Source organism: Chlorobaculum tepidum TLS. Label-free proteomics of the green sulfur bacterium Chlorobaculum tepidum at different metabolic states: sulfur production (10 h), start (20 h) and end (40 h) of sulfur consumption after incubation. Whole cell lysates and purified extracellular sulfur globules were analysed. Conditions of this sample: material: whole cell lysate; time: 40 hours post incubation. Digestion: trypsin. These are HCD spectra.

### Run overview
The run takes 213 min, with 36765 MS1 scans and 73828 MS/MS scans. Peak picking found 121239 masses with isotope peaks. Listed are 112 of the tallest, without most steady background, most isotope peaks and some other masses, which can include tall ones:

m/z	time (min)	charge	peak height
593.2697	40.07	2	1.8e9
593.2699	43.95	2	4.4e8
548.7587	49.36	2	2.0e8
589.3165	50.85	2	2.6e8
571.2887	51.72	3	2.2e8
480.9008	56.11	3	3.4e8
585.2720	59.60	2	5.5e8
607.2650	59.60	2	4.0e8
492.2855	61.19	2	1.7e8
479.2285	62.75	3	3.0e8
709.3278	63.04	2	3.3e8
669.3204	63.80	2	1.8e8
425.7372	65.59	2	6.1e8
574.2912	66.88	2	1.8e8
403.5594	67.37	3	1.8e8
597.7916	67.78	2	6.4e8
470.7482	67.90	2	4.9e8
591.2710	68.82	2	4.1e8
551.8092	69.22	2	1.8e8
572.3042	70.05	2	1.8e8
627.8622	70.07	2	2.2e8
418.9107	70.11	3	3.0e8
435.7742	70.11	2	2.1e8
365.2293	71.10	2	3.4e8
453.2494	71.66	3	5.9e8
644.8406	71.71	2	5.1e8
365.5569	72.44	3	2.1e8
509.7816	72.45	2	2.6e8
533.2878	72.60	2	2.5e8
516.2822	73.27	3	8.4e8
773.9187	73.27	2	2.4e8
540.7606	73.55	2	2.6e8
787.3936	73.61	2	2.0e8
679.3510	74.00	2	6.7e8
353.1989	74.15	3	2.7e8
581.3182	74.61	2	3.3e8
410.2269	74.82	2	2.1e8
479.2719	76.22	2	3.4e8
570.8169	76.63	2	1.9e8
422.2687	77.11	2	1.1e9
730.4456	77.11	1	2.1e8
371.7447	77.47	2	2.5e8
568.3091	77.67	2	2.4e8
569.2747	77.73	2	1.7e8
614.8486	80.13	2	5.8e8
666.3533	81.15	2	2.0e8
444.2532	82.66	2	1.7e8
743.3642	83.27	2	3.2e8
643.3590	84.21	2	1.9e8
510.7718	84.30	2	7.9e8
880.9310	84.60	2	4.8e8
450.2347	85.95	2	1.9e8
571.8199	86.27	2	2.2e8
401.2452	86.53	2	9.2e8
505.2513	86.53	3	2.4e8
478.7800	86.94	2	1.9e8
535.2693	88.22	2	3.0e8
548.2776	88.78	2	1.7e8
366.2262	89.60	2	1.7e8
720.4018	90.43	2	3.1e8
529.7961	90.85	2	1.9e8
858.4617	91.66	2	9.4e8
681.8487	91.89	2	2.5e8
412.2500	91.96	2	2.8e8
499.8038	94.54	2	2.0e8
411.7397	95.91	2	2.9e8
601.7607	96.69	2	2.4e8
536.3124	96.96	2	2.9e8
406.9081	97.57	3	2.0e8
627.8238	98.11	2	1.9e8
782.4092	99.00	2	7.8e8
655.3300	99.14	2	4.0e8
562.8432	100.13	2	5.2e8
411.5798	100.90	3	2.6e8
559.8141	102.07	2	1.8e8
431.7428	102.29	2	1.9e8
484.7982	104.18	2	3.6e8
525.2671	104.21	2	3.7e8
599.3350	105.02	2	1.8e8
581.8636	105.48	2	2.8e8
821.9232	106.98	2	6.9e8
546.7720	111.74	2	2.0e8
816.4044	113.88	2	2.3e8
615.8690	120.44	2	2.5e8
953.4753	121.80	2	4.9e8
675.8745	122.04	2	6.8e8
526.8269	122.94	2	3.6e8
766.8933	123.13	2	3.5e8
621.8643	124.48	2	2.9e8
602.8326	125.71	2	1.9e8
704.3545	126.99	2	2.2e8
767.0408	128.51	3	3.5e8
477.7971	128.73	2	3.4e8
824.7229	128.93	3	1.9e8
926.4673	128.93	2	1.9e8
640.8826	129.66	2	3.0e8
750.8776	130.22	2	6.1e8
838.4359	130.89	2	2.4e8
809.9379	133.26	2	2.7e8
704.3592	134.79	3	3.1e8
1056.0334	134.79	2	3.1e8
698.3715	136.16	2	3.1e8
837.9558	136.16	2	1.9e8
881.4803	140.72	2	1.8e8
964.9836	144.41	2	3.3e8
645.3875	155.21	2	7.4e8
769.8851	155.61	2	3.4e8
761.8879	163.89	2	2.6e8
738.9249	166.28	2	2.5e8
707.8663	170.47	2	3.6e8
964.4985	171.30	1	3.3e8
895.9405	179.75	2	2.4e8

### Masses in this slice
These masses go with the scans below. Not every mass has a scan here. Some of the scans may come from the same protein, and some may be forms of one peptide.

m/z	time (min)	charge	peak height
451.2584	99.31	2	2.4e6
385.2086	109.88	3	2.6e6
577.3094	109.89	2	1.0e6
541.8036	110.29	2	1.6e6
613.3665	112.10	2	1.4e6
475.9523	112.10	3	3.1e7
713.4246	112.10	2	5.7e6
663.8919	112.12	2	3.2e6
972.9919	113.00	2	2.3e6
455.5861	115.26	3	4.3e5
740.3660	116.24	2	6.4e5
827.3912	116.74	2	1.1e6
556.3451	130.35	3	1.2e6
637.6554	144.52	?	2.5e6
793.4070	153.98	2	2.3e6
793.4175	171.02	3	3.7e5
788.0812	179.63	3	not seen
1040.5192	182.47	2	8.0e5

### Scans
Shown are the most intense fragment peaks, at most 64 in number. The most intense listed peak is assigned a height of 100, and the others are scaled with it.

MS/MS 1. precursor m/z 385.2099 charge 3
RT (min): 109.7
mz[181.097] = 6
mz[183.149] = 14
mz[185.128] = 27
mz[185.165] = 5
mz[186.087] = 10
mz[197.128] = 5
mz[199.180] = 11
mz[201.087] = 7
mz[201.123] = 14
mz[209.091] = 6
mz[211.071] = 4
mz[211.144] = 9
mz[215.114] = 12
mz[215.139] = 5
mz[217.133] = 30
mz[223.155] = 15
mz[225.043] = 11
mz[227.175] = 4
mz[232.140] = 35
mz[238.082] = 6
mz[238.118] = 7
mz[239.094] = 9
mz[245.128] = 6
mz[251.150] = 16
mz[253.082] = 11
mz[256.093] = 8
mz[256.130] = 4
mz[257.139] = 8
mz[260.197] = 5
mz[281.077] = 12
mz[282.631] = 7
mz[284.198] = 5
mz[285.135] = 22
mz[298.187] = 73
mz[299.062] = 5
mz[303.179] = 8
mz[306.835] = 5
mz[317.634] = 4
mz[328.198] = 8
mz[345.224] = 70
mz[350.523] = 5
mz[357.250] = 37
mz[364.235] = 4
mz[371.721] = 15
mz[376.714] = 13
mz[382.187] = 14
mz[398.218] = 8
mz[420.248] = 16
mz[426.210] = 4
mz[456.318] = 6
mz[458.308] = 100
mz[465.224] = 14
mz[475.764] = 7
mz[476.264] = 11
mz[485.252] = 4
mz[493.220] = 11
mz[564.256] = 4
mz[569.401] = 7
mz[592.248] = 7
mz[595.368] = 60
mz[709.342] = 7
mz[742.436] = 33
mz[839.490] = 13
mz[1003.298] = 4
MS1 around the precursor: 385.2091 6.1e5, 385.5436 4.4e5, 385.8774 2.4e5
Peak assignments: 232.14 y2+, 345.22 y3+, 458.31 y4+, 595.37 y5+, 298.19 y5++, 742.44 y6+, 371.72 y6++, 839.49 y7+, 420.25 y7++, 186.09 b2+, 215.11 y2-NH3+, 328.20 y3-NH3+, 475.76 y8-H2O++, 199.18 int. LL-CO, 201.09 int. AE, 217.13 int. PF-CO, 223.16 int. HL-CO, 227.18 int. LL, 245.13 int. PF, 251.15 int. HL, 257.14 int. FH-CO, 284.20 int. LLG, 285.14 int. FH, 364.24 int. HLL, 382.19 int. PFH, 398.22 int. FHL
Peptide candidates:
1. NAEPFHLLGR (99%)
From: TPR domain protein (CT1998, Q8KB00)

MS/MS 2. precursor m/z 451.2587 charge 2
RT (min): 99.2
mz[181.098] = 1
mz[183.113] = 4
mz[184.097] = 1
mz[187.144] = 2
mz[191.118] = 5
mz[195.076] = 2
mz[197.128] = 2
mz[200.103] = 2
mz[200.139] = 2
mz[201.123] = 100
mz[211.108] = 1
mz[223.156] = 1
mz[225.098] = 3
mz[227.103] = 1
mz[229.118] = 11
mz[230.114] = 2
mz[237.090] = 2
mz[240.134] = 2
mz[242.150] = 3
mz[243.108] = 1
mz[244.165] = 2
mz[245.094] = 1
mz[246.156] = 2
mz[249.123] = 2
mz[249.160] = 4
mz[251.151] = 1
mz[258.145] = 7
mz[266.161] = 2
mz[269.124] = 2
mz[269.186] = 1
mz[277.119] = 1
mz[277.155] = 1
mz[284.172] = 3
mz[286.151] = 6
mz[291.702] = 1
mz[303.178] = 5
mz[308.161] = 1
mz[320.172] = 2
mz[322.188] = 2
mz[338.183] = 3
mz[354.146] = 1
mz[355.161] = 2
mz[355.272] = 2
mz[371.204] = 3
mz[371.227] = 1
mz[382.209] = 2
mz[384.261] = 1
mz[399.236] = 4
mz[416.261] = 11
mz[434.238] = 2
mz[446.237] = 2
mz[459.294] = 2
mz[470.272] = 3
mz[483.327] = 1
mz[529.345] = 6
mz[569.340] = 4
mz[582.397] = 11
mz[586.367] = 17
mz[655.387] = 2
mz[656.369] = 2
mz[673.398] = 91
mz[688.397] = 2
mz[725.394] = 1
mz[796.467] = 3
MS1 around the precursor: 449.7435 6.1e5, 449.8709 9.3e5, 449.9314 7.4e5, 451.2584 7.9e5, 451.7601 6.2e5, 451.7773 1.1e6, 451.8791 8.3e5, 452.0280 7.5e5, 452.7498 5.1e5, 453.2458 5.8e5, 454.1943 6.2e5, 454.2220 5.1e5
Peak assignments: 303.18 y2+, 416.26 y3+, 529.35 y4+, 586.37 y5+, 673.40 y6+, 229.12 b2+, 286.15 y2-NH3+, 399.24 y3-NH3+, 569.34 y5-NH3+, 655.39 y6-H2O+, 656.37 y6-NH3+, 211.11 b2-H2O+, 355.16 b4-H2O+, 201.12 a2+, 240.13 int. ISG-H2O, 242.15 int. LQ, 258.15 int. ISG, 371.23 int. ISGL
Peptide candidates:
1. DISGLLQR (99%)
From: TPR domain protein (CT1998, Q8KB00)

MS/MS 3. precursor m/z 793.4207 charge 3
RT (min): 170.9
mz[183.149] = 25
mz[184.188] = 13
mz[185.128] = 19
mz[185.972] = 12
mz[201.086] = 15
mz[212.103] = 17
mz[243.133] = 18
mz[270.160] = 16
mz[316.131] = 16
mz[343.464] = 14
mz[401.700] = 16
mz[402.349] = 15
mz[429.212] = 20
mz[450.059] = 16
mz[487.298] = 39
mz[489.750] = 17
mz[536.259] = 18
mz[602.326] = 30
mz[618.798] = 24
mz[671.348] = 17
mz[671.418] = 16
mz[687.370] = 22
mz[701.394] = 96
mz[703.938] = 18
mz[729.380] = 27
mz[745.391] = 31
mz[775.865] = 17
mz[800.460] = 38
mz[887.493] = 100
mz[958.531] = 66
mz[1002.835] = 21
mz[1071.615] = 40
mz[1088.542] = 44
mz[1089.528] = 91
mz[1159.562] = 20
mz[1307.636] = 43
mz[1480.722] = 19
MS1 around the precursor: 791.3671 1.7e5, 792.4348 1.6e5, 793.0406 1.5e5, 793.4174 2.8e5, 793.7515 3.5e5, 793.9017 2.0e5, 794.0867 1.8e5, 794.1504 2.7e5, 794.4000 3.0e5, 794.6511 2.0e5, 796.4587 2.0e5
Peak assignments: 487.30 y4+, 602.33 y5+, 701.39 y6+, 800.46 y7+, 887.49 y8+, 958.53 y9+, 1071.62 y10+, 745.39 b6+, 1089.53 b10+, 618.80 b11++, 1307.64 b12+, 243.13 b4-H2O++, 429.21 b7-NH3++, 536.26 b10-H2O++, 185.13 int. AL
Peptide candidates:
1. KINM[Oxidation]LEEGTGFALASVVDQAIR (90%)
From: TPR domain protein (CT1998, Q8KB00)

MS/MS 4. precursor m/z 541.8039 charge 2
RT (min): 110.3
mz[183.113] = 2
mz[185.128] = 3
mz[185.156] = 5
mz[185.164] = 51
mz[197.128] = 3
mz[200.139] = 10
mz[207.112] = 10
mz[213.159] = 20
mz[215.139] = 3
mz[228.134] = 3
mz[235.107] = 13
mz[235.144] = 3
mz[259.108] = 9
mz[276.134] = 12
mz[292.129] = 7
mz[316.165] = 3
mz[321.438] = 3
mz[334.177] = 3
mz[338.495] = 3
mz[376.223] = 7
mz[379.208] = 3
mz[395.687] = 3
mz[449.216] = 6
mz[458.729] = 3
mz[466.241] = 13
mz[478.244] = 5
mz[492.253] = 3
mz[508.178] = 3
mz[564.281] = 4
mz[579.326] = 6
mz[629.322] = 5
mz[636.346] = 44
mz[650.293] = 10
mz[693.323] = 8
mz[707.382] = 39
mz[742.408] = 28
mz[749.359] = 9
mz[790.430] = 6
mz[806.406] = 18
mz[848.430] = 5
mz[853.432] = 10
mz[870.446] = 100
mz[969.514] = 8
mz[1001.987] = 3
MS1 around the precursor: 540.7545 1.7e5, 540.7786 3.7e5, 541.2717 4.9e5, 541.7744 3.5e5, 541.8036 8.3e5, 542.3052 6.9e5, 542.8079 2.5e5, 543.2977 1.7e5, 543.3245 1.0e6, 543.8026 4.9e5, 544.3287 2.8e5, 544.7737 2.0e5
Peak assignments: 379.21 y3+, 466.24 y4+, 579.33 y5+, 636.35 y6+, 707.38 y7+, 870.45 y8+, 969.51 y9+, 213.16 b2+, 376.22 b3+, 449.22 y4-NH3+, 185.16 a2+, 207.11 int. YA-CO, 235.11 int. YA, 292.13 int. YAG, 334.18 int. VYA
Peptide candidates:
1. LVYAGISGFR (99%)
From: TPR domain protein (CT1998, Q8KB00)

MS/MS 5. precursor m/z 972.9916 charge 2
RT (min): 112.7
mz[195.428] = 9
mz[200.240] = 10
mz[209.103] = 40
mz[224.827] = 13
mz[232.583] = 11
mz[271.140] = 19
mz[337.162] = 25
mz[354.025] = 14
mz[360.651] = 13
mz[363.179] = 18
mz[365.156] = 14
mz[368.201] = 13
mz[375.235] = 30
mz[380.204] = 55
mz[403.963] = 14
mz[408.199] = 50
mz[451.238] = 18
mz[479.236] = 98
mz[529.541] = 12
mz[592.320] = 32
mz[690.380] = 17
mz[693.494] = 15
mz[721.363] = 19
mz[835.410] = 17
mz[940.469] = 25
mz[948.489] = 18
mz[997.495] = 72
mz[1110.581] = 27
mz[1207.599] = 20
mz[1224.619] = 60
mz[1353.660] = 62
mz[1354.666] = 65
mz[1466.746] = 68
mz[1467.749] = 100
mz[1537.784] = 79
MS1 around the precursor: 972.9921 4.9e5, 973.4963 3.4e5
Peak assignments: 375.24 y3+, 690.38 y6+, 940.47 y8+, 997.50 y9+, 1110.58 y10+, 1224.62 y11+, 1353.66 y12+, 1466.75 y13+, 1537.78 y14+, 271.14 b3+, 408.20 b4+, 479.24 b5+, 592.32 b6+, 721.36 b7+, 835.41 b8+, 948.49 b9+, 1207.60 y11-NH3+, 380.20 a4+, 451.24 a5+, 209.10 int. HA, 337.16 int. AQH, 1354.67 y12+ 13C, 1467.75 y13+ 13C
Peptide candidates:
1. AAQHALENLGYSSVESIR (99%)
From: Phosphoribosylformylglycinamidine synthase subunit PurS (purS, Q8KCS4)

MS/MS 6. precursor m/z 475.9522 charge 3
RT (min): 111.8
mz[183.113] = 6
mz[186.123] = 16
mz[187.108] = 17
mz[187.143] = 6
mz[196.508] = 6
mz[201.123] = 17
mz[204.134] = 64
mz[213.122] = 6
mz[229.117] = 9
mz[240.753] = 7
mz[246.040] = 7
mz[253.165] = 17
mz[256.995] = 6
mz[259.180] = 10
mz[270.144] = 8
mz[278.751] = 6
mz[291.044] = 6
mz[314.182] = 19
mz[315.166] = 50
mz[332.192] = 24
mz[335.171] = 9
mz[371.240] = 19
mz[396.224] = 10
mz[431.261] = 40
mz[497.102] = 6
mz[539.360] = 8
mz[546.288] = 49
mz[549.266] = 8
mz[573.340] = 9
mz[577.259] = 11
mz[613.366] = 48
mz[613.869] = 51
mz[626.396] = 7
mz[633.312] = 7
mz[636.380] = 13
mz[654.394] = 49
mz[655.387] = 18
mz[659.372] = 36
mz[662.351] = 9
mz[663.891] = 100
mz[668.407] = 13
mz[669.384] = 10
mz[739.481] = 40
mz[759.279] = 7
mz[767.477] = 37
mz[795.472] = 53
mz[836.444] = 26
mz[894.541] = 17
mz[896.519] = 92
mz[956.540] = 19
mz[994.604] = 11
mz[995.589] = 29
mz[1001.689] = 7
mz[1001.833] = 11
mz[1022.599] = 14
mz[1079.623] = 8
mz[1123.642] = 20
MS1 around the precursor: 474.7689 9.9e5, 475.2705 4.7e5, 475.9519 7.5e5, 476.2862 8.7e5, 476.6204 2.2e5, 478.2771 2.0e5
Peak assignments: 204.13 y2+, 332.19 y3+, 431.26 y4+, 546.29 y5+, 659.37 y6+, 956.54 y9+, 613.37 y11++, 663.89 y12++, 201.12 b2+, 654.39 b6+, 767.48 b7+, 995.59 b9+, 186.12 y2-H2O+, 187.11 y2-NH3+, 314.18 y3-H2O+, 315.17 y3-NH3+, 183.11 b2-H2O+, 636.38 b6-H2O+, 626.40 a6+, 739.48 a7+, 229.12 int. LD, 371.24 int. TLR, 613.87 y11++ 13C
Peptide candidates:
1. VTLRPSILDVQGK (99%)
From: Phosphoribosylformylglycinamidine synthase subunit PurS (purS, Q8KCS4)

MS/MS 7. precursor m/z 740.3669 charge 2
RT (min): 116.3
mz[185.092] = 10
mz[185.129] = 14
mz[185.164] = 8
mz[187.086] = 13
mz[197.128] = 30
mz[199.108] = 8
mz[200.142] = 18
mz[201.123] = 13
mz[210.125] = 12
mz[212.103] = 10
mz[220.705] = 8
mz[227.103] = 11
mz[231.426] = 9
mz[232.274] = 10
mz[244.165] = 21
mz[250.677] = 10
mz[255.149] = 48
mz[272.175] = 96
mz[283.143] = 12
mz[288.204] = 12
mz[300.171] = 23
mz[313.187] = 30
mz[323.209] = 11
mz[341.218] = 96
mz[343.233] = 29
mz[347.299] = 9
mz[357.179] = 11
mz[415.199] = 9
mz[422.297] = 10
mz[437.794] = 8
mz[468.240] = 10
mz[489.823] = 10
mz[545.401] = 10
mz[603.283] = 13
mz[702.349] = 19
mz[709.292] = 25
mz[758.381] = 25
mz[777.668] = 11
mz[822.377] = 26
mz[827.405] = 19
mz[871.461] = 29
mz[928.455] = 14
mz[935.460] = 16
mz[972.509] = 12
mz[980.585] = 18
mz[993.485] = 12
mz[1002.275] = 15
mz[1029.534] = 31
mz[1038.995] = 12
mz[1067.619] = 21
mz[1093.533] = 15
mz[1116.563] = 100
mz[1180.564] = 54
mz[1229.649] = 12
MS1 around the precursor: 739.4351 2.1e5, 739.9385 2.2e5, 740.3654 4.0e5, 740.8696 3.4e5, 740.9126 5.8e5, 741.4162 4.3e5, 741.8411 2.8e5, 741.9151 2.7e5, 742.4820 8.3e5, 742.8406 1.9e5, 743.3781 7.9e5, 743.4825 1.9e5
Peak assignments: 709.29 y6+, 822.38 y7+, 935.46 y8+, 468.24 y8++, 1093.53 y10+, 1180.56 y11+, 300.17 b2+, 758.38 y7-CH4SO+, 871.46 y8-CH4SO+, 972.51 y9-CH4SO+, 1029.53 y10-CH4SO+, 1116.56 y11-CH4SO+, 1229.65 y12-CH4SO+, 272.18 a2+
Peptide candidates:
1. WLSGTLLQSM[Oxidation]GDR (90%)
From: TPR domain protein (CT1998, Q8KB00)

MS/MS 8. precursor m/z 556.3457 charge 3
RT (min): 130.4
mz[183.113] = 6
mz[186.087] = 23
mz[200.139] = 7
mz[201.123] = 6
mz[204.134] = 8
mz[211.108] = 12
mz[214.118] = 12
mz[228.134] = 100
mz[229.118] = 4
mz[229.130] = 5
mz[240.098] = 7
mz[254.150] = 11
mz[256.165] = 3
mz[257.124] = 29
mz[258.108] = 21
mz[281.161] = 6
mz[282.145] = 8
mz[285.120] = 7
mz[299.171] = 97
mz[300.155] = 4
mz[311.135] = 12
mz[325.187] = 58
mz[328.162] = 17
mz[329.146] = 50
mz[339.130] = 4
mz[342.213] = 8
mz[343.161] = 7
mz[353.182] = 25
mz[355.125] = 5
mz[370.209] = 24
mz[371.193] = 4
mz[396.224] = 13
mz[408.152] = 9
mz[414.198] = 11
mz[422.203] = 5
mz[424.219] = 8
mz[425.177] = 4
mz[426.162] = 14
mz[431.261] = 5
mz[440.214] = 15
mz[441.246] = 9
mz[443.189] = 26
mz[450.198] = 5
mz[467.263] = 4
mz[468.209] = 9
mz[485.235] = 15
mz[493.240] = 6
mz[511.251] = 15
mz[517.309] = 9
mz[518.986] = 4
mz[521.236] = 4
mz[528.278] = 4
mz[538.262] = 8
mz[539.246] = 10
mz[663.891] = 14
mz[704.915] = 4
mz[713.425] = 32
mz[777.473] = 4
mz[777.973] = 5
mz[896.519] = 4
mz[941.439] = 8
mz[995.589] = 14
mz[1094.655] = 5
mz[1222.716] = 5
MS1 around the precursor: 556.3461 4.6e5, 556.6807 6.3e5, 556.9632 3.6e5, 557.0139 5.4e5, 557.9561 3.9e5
Compared with scan 6, this peptide measures about 241.18 Da heavier. The peaks in common include that scan's y2+, y4+ and y12++.
Peak assignments: 204.13 y2+, 431.26 y4+, 663.89 y12++, 713.43 y13++, 777.47 y14++, 528.28 y5-H2O+, 704.92 y13-NH3++, 777.97 y14++ 13C
Peptide candidates:
1. IKVTLRPSILDVQGK (90%)
From: Phosphoribosylformylglycinamidine synthase subunit PurS (purS, Q8KCS4)

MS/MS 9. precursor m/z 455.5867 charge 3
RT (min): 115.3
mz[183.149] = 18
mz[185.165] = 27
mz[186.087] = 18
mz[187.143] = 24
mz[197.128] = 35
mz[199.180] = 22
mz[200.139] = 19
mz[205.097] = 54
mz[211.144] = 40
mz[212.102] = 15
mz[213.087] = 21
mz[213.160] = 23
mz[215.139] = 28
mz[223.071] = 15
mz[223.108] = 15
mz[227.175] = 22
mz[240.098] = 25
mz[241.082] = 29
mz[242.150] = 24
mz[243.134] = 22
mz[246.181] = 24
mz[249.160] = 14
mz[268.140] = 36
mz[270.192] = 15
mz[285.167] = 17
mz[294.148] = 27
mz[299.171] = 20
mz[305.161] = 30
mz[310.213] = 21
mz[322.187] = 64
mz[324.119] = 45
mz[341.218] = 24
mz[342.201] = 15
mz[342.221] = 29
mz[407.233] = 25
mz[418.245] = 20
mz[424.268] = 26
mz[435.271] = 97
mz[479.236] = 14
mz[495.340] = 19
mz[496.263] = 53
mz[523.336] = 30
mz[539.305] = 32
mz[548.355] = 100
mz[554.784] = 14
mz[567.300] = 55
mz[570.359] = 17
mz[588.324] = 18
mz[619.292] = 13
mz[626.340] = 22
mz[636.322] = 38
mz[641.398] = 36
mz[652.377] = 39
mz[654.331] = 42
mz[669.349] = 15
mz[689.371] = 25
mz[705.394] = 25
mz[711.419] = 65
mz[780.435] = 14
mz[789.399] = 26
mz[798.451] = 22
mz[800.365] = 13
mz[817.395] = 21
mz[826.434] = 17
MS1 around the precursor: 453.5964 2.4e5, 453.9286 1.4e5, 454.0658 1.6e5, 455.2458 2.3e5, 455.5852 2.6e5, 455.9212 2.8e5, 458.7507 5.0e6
Peak assignments: 322.19 y2+, 435.27 y3+, 548.36 y4+, 711.42 y5+, 798.45 y6+, 285.17 b2+, 496.26 b4+, 567.30 b5+, 654.33 b6+, 817.40 b7+, 305.16 y2-NH3+, 418.25 y3-NH3+, 780.44 y6-H2O+, 268.14 b2-NH3+, 479.24 b4-NH3+, 636.32 b6-H2O+, 800.37 b7-NH3+, 539.31 a5+, 626.34 a6+, 789.40 a7+
Peptide candidates:
1. QRPNASYLLFR (99%)
From: TPR domain protein (CT1998, Q8KB00)

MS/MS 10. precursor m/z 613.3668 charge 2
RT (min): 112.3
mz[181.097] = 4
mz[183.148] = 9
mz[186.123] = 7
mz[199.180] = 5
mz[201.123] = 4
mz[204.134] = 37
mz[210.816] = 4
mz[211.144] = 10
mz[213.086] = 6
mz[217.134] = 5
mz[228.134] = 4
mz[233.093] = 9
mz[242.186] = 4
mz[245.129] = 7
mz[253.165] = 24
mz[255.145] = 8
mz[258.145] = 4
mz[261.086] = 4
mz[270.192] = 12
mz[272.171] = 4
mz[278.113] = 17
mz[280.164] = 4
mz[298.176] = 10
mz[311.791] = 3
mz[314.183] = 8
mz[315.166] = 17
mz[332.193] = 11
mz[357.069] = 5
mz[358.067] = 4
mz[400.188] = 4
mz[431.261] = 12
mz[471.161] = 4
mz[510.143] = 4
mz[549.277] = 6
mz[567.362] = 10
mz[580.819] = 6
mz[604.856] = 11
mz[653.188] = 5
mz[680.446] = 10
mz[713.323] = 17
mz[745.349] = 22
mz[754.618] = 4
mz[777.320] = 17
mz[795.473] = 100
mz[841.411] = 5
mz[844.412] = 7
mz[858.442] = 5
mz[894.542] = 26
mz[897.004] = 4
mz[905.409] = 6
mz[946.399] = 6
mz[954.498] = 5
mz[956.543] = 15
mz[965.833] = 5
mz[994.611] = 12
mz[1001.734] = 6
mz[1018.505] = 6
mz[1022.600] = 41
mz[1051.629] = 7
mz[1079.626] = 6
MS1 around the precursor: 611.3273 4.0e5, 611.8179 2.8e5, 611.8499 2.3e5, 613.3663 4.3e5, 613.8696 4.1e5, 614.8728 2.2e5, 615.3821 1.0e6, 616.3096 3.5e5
Relative to scan 6, this peptide measures about 200.12 Da lighter. The two peak together, so the shorter may have broken off the longer in the ion source. Recurring here: scan 6's y2+, y3+, y4+ and y9+. Shifted by that mass: that scan's b7+ to 567.36 (b5+ here), b9+ to 795.47 (b7+ here).
Peak assignments: 204.13 y2+, 332.19 y3+, 431.26 y4+, 956.54 y9+, 270.19 b2+, 567.36 b5+, 680.45 b6+, 795.47 b7+, 894.54 b8+, 1022.60 b9+, 1079.63 b10+, 186.12 y2-H2O+, 314.18 y3-H2O+, 315.17 y3-NH3+, 253.17 b2-NH3+, 994.61 a9+, 1051.63 a10+, 604.86 prec-NH3++, 201.12 int. SI, 228.13 int. VQ, 280.16 int. PSI-H2O, 298.18 int. PSI
Peptide candidates:
1. LRPSILDVQGK (99%)
From: Phosphoribosylformylglycinamidine synthase subunit PurS (purS, Q8KCS4)

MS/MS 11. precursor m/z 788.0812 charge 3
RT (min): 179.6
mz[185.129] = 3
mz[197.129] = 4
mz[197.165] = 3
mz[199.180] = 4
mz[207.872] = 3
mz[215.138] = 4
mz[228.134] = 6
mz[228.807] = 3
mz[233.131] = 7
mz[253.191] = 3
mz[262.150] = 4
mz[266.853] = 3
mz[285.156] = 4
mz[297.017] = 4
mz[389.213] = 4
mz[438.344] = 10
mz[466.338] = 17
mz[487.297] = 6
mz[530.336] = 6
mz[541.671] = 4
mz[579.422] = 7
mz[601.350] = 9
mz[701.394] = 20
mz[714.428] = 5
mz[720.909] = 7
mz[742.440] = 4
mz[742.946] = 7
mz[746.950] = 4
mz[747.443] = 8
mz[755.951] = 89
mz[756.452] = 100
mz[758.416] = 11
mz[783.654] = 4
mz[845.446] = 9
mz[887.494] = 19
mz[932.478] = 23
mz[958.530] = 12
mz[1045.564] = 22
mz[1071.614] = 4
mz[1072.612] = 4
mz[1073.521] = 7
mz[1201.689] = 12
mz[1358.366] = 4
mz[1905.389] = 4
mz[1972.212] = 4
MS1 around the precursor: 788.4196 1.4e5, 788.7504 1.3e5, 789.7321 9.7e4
Against scan 3, this peptide measures about 16.02 Da lighter. Recurring here: scan 3's y4+, y6+, y8+, y9+ and y10+. Shifted by that mass: scan 3's b10+ to 1073.52.
Peak assignments: 487.30 y4+, 701.39 y6+, 887.49 y8+, 958.53 y9+, 1071.61 y10+, 1073.52 b10+, 1072.61 y10+ 13C
Peptide candidates:
1. KINMLEEGTGFALASVVDQAIR (90%)
From: TPR domain protein (CT1998, Q8KB00)

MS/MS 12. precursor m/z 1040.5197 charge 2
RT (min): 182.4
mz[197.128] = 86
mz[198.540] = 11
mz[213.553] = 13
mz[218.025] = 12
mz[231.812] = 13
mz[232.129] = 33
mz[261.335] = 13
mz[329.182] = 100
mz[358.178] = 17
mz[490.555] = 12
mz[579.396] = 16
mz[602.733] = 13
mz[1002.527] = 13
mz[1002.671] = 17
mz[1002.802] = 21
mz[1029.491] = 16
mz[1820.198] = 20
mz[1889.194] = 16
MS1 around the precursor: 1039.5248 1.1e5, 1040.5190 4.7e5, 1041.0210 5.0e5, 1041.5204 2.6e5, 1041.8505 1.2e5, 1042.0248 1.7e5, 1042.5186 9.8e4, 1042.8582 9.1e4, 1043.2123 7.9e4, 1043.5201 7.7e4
Peak assignments: 232.13 y2+, 329.18 y3+, 1029.49 b9+, 358.18 int. PIM[Oxidation]
Peptide candidates:
1. LLSNPIM[Oxidation]EDFSFELVPVN (60%)
From: Phosphoribosylformylglycinamidine synthase subunit PurS (purS, Q8KCS4), if the peptide is right

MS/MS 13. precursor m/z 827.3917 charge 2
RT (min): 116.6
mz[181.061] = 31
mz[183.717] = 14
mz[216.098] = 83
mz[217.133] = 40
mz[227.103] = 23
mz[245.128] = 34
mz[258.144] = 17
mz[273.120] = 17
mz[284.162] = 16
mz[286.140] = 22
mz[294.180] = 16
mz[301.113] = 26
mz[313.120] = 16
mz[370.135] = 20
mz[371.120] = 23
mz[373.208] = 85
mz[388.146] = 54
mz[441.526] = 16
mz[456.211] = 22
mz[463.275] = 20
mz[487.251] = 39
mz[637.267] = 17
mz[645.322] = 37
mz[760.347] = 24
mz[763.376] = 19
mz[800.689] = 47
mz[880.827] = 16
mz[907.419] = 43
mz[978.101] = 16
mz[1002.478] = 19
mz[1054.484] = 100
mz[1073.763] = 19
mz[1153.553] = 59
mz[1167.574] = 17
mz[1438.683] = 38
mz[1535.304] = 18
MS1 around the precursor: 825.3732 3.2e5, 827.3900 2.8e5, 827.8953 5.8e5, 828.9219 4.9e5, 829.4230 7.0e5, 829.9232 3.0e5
Peak assignments: 373.21 y3+, 487.25 y4+, 645.32 y6+, 760.35 y7+, 907.42 y8+, 1054.48 y9+, 1153.55 y10+, 1438.68 y13+, 216.10 b2+, 273.12 b3+, 388.15 b4+, 258.14 y2-H2O+, 370.14 b4-H2O+, 371.12 b4-NH3+, 227.10 int. PE, 286.14 int. GDI, 301.11 int. QGD
Peptide candidates:
1. SQGDIVFFDASNPEK (99%)
From: TPR domain protein (CT1998, Q8KB00)

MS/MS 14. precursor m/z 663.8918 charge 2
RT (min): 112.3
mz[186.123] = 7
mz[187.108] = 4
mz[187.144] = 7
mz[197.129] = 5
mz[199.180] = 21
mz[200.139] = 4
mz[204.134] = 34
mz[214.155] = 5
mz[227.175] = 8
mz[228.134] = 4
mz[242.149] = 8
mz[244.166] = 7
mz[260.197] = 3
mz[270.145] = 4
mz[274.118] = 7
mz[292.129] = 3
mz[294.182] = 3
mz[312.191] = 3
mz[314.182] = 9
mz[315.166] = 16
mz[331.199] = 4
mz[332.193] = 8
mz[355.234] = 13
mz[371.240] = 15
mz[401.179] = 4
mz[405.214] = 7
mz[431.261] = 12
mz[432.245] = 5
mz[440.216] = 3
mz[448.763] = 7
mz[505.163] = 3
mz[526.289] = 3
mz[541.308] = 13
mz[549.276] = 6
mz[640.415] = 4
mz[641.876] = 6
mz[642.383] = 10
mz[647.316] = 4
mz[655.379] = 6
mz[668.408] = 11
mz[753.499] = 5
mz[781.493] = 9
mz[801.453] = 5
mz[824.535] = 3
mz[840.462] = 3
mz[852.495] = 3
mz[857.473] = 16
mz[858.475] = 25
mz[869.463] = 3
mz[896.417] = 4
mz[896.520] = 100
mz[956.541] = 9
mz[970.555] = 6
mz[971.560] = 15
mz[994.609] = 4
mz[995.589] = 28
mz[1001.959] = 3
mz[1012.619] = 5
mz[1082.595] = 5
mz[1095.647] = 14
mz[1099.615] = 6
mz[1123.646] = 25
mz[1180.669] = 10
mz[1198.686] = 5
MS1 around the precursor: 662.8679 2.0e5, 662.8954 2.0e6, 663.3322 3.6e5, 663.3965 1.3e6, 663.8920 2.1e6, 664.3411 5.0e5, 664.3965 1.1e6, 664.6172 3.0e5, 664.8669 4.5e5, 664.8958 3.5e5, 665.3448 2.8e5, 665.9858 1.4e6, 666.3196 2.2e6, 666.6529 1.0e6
Compared with scan 6, the neutral mass is about 99.07 Da lighter. The two peak together, so the shorter may have broken off the longer in the ion source. The peaks in common include that scan's y2+, y3+, y4+ and y9+. Moved by the same mass: scan 6's b7+ to 668.41 (b6+ here), b9+ to 896.52 (b8+ here).
Peak assignments: 204.13 y2+, 332.19 y3+, 431.26 y4+, 956.54 y9+, 371.24 b3+, 668.41 b6+, 781.49 b7+, 896.52 b8+, 448.76 b8++, 995.59 b9+, 1123.65 b10+, 1180.67 b11+, 186.12 y2-H2O+, 187.11 y2-NH3+, 314.18 y3-H2O+, 315.17 y3-NH3+, 197.13 b2-H2O+, 187.14 a2+, 640.42 a6+, 753.50 a7+, 1095.65 a10+, 655.38 prec-NH3++, 199.18 int. IL-CO, 200.14 int. VQ-CO, 227.18 int. IL, 228.13 int. VQ, 526.29 int. PSILD
Peptide candidates:
1. TLRPSILDVQGK (99%)
From: Phosphoribosylformylglycinamidine synthase subunit PurS (purS, Q8KCS4)

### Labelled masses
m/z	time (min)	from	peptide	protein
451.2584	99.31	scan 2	DISGLLQR	TPR domain protein (Q8KB00)
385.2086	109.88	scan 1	NAEPFHLLGR	TPR domain protein (Q8KB00)
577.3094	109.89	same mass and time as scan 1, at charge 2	NAEPFHLLGR	TPR domain protein (Q8KB00)
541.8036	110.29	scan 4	LVYAGISGFR	TPR domain protein (Q8KB00)
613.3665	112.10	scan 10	LRPSILDVQGK	purS
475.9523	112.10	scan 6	VTLRPSILDVQGK	purS
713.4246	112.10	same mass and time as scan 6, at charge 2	VTLRPSILDVQGK	purS
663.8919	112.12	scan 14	TLRPSILDVQGK	purS
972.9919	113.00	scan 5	AAQHALENLGYSSVESIR	purS
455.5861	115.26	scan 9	QRPNASYLLFR	TPR domain protein (Q8KB00)
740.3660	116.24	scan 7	WLSGTLLQSM[Oxidation]GDR	TPR domain protein (Q8KB00)
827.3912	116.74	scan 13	SQGDIVFFDASNPEK	TPR domain protein (Q8KB00)
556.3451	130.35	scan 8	IKVTLRPSILDVQGK	purS
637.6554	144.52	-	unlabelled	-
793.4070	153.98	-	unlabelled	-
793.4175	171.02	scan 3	KINM[Oxidation]LEEGTGFALASVVDQAIR	TPR domain protein (Q8KB00)
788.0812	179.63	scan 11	KINMLEEGTGFALASVVDQAIR	TPR domain protein (Q8KB00)
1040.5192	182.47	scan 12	LLSNPIM[Oxidation]EDFSFELVPVN (uncertain)	purS, if the peptide is right

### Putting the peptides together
- Scans 1, 2, 3, 4, 7, 9, 11 and 13: 7 peptides of TPR domain protein (CT1998, Q8KB00). These scans cover residues 242-252, 380-389, 407-436, 542-554, 567-576 and 603-617 of its 687 residues.
- Scans 5, 6, 8, 10 and 14: 5 peptides of Phosphoribosylformylglycinamidine synthase subunit PurS (purS, Q8KCS4). These scans cover residues 7-39 of its 84 residues. Scan 12 may belong here too.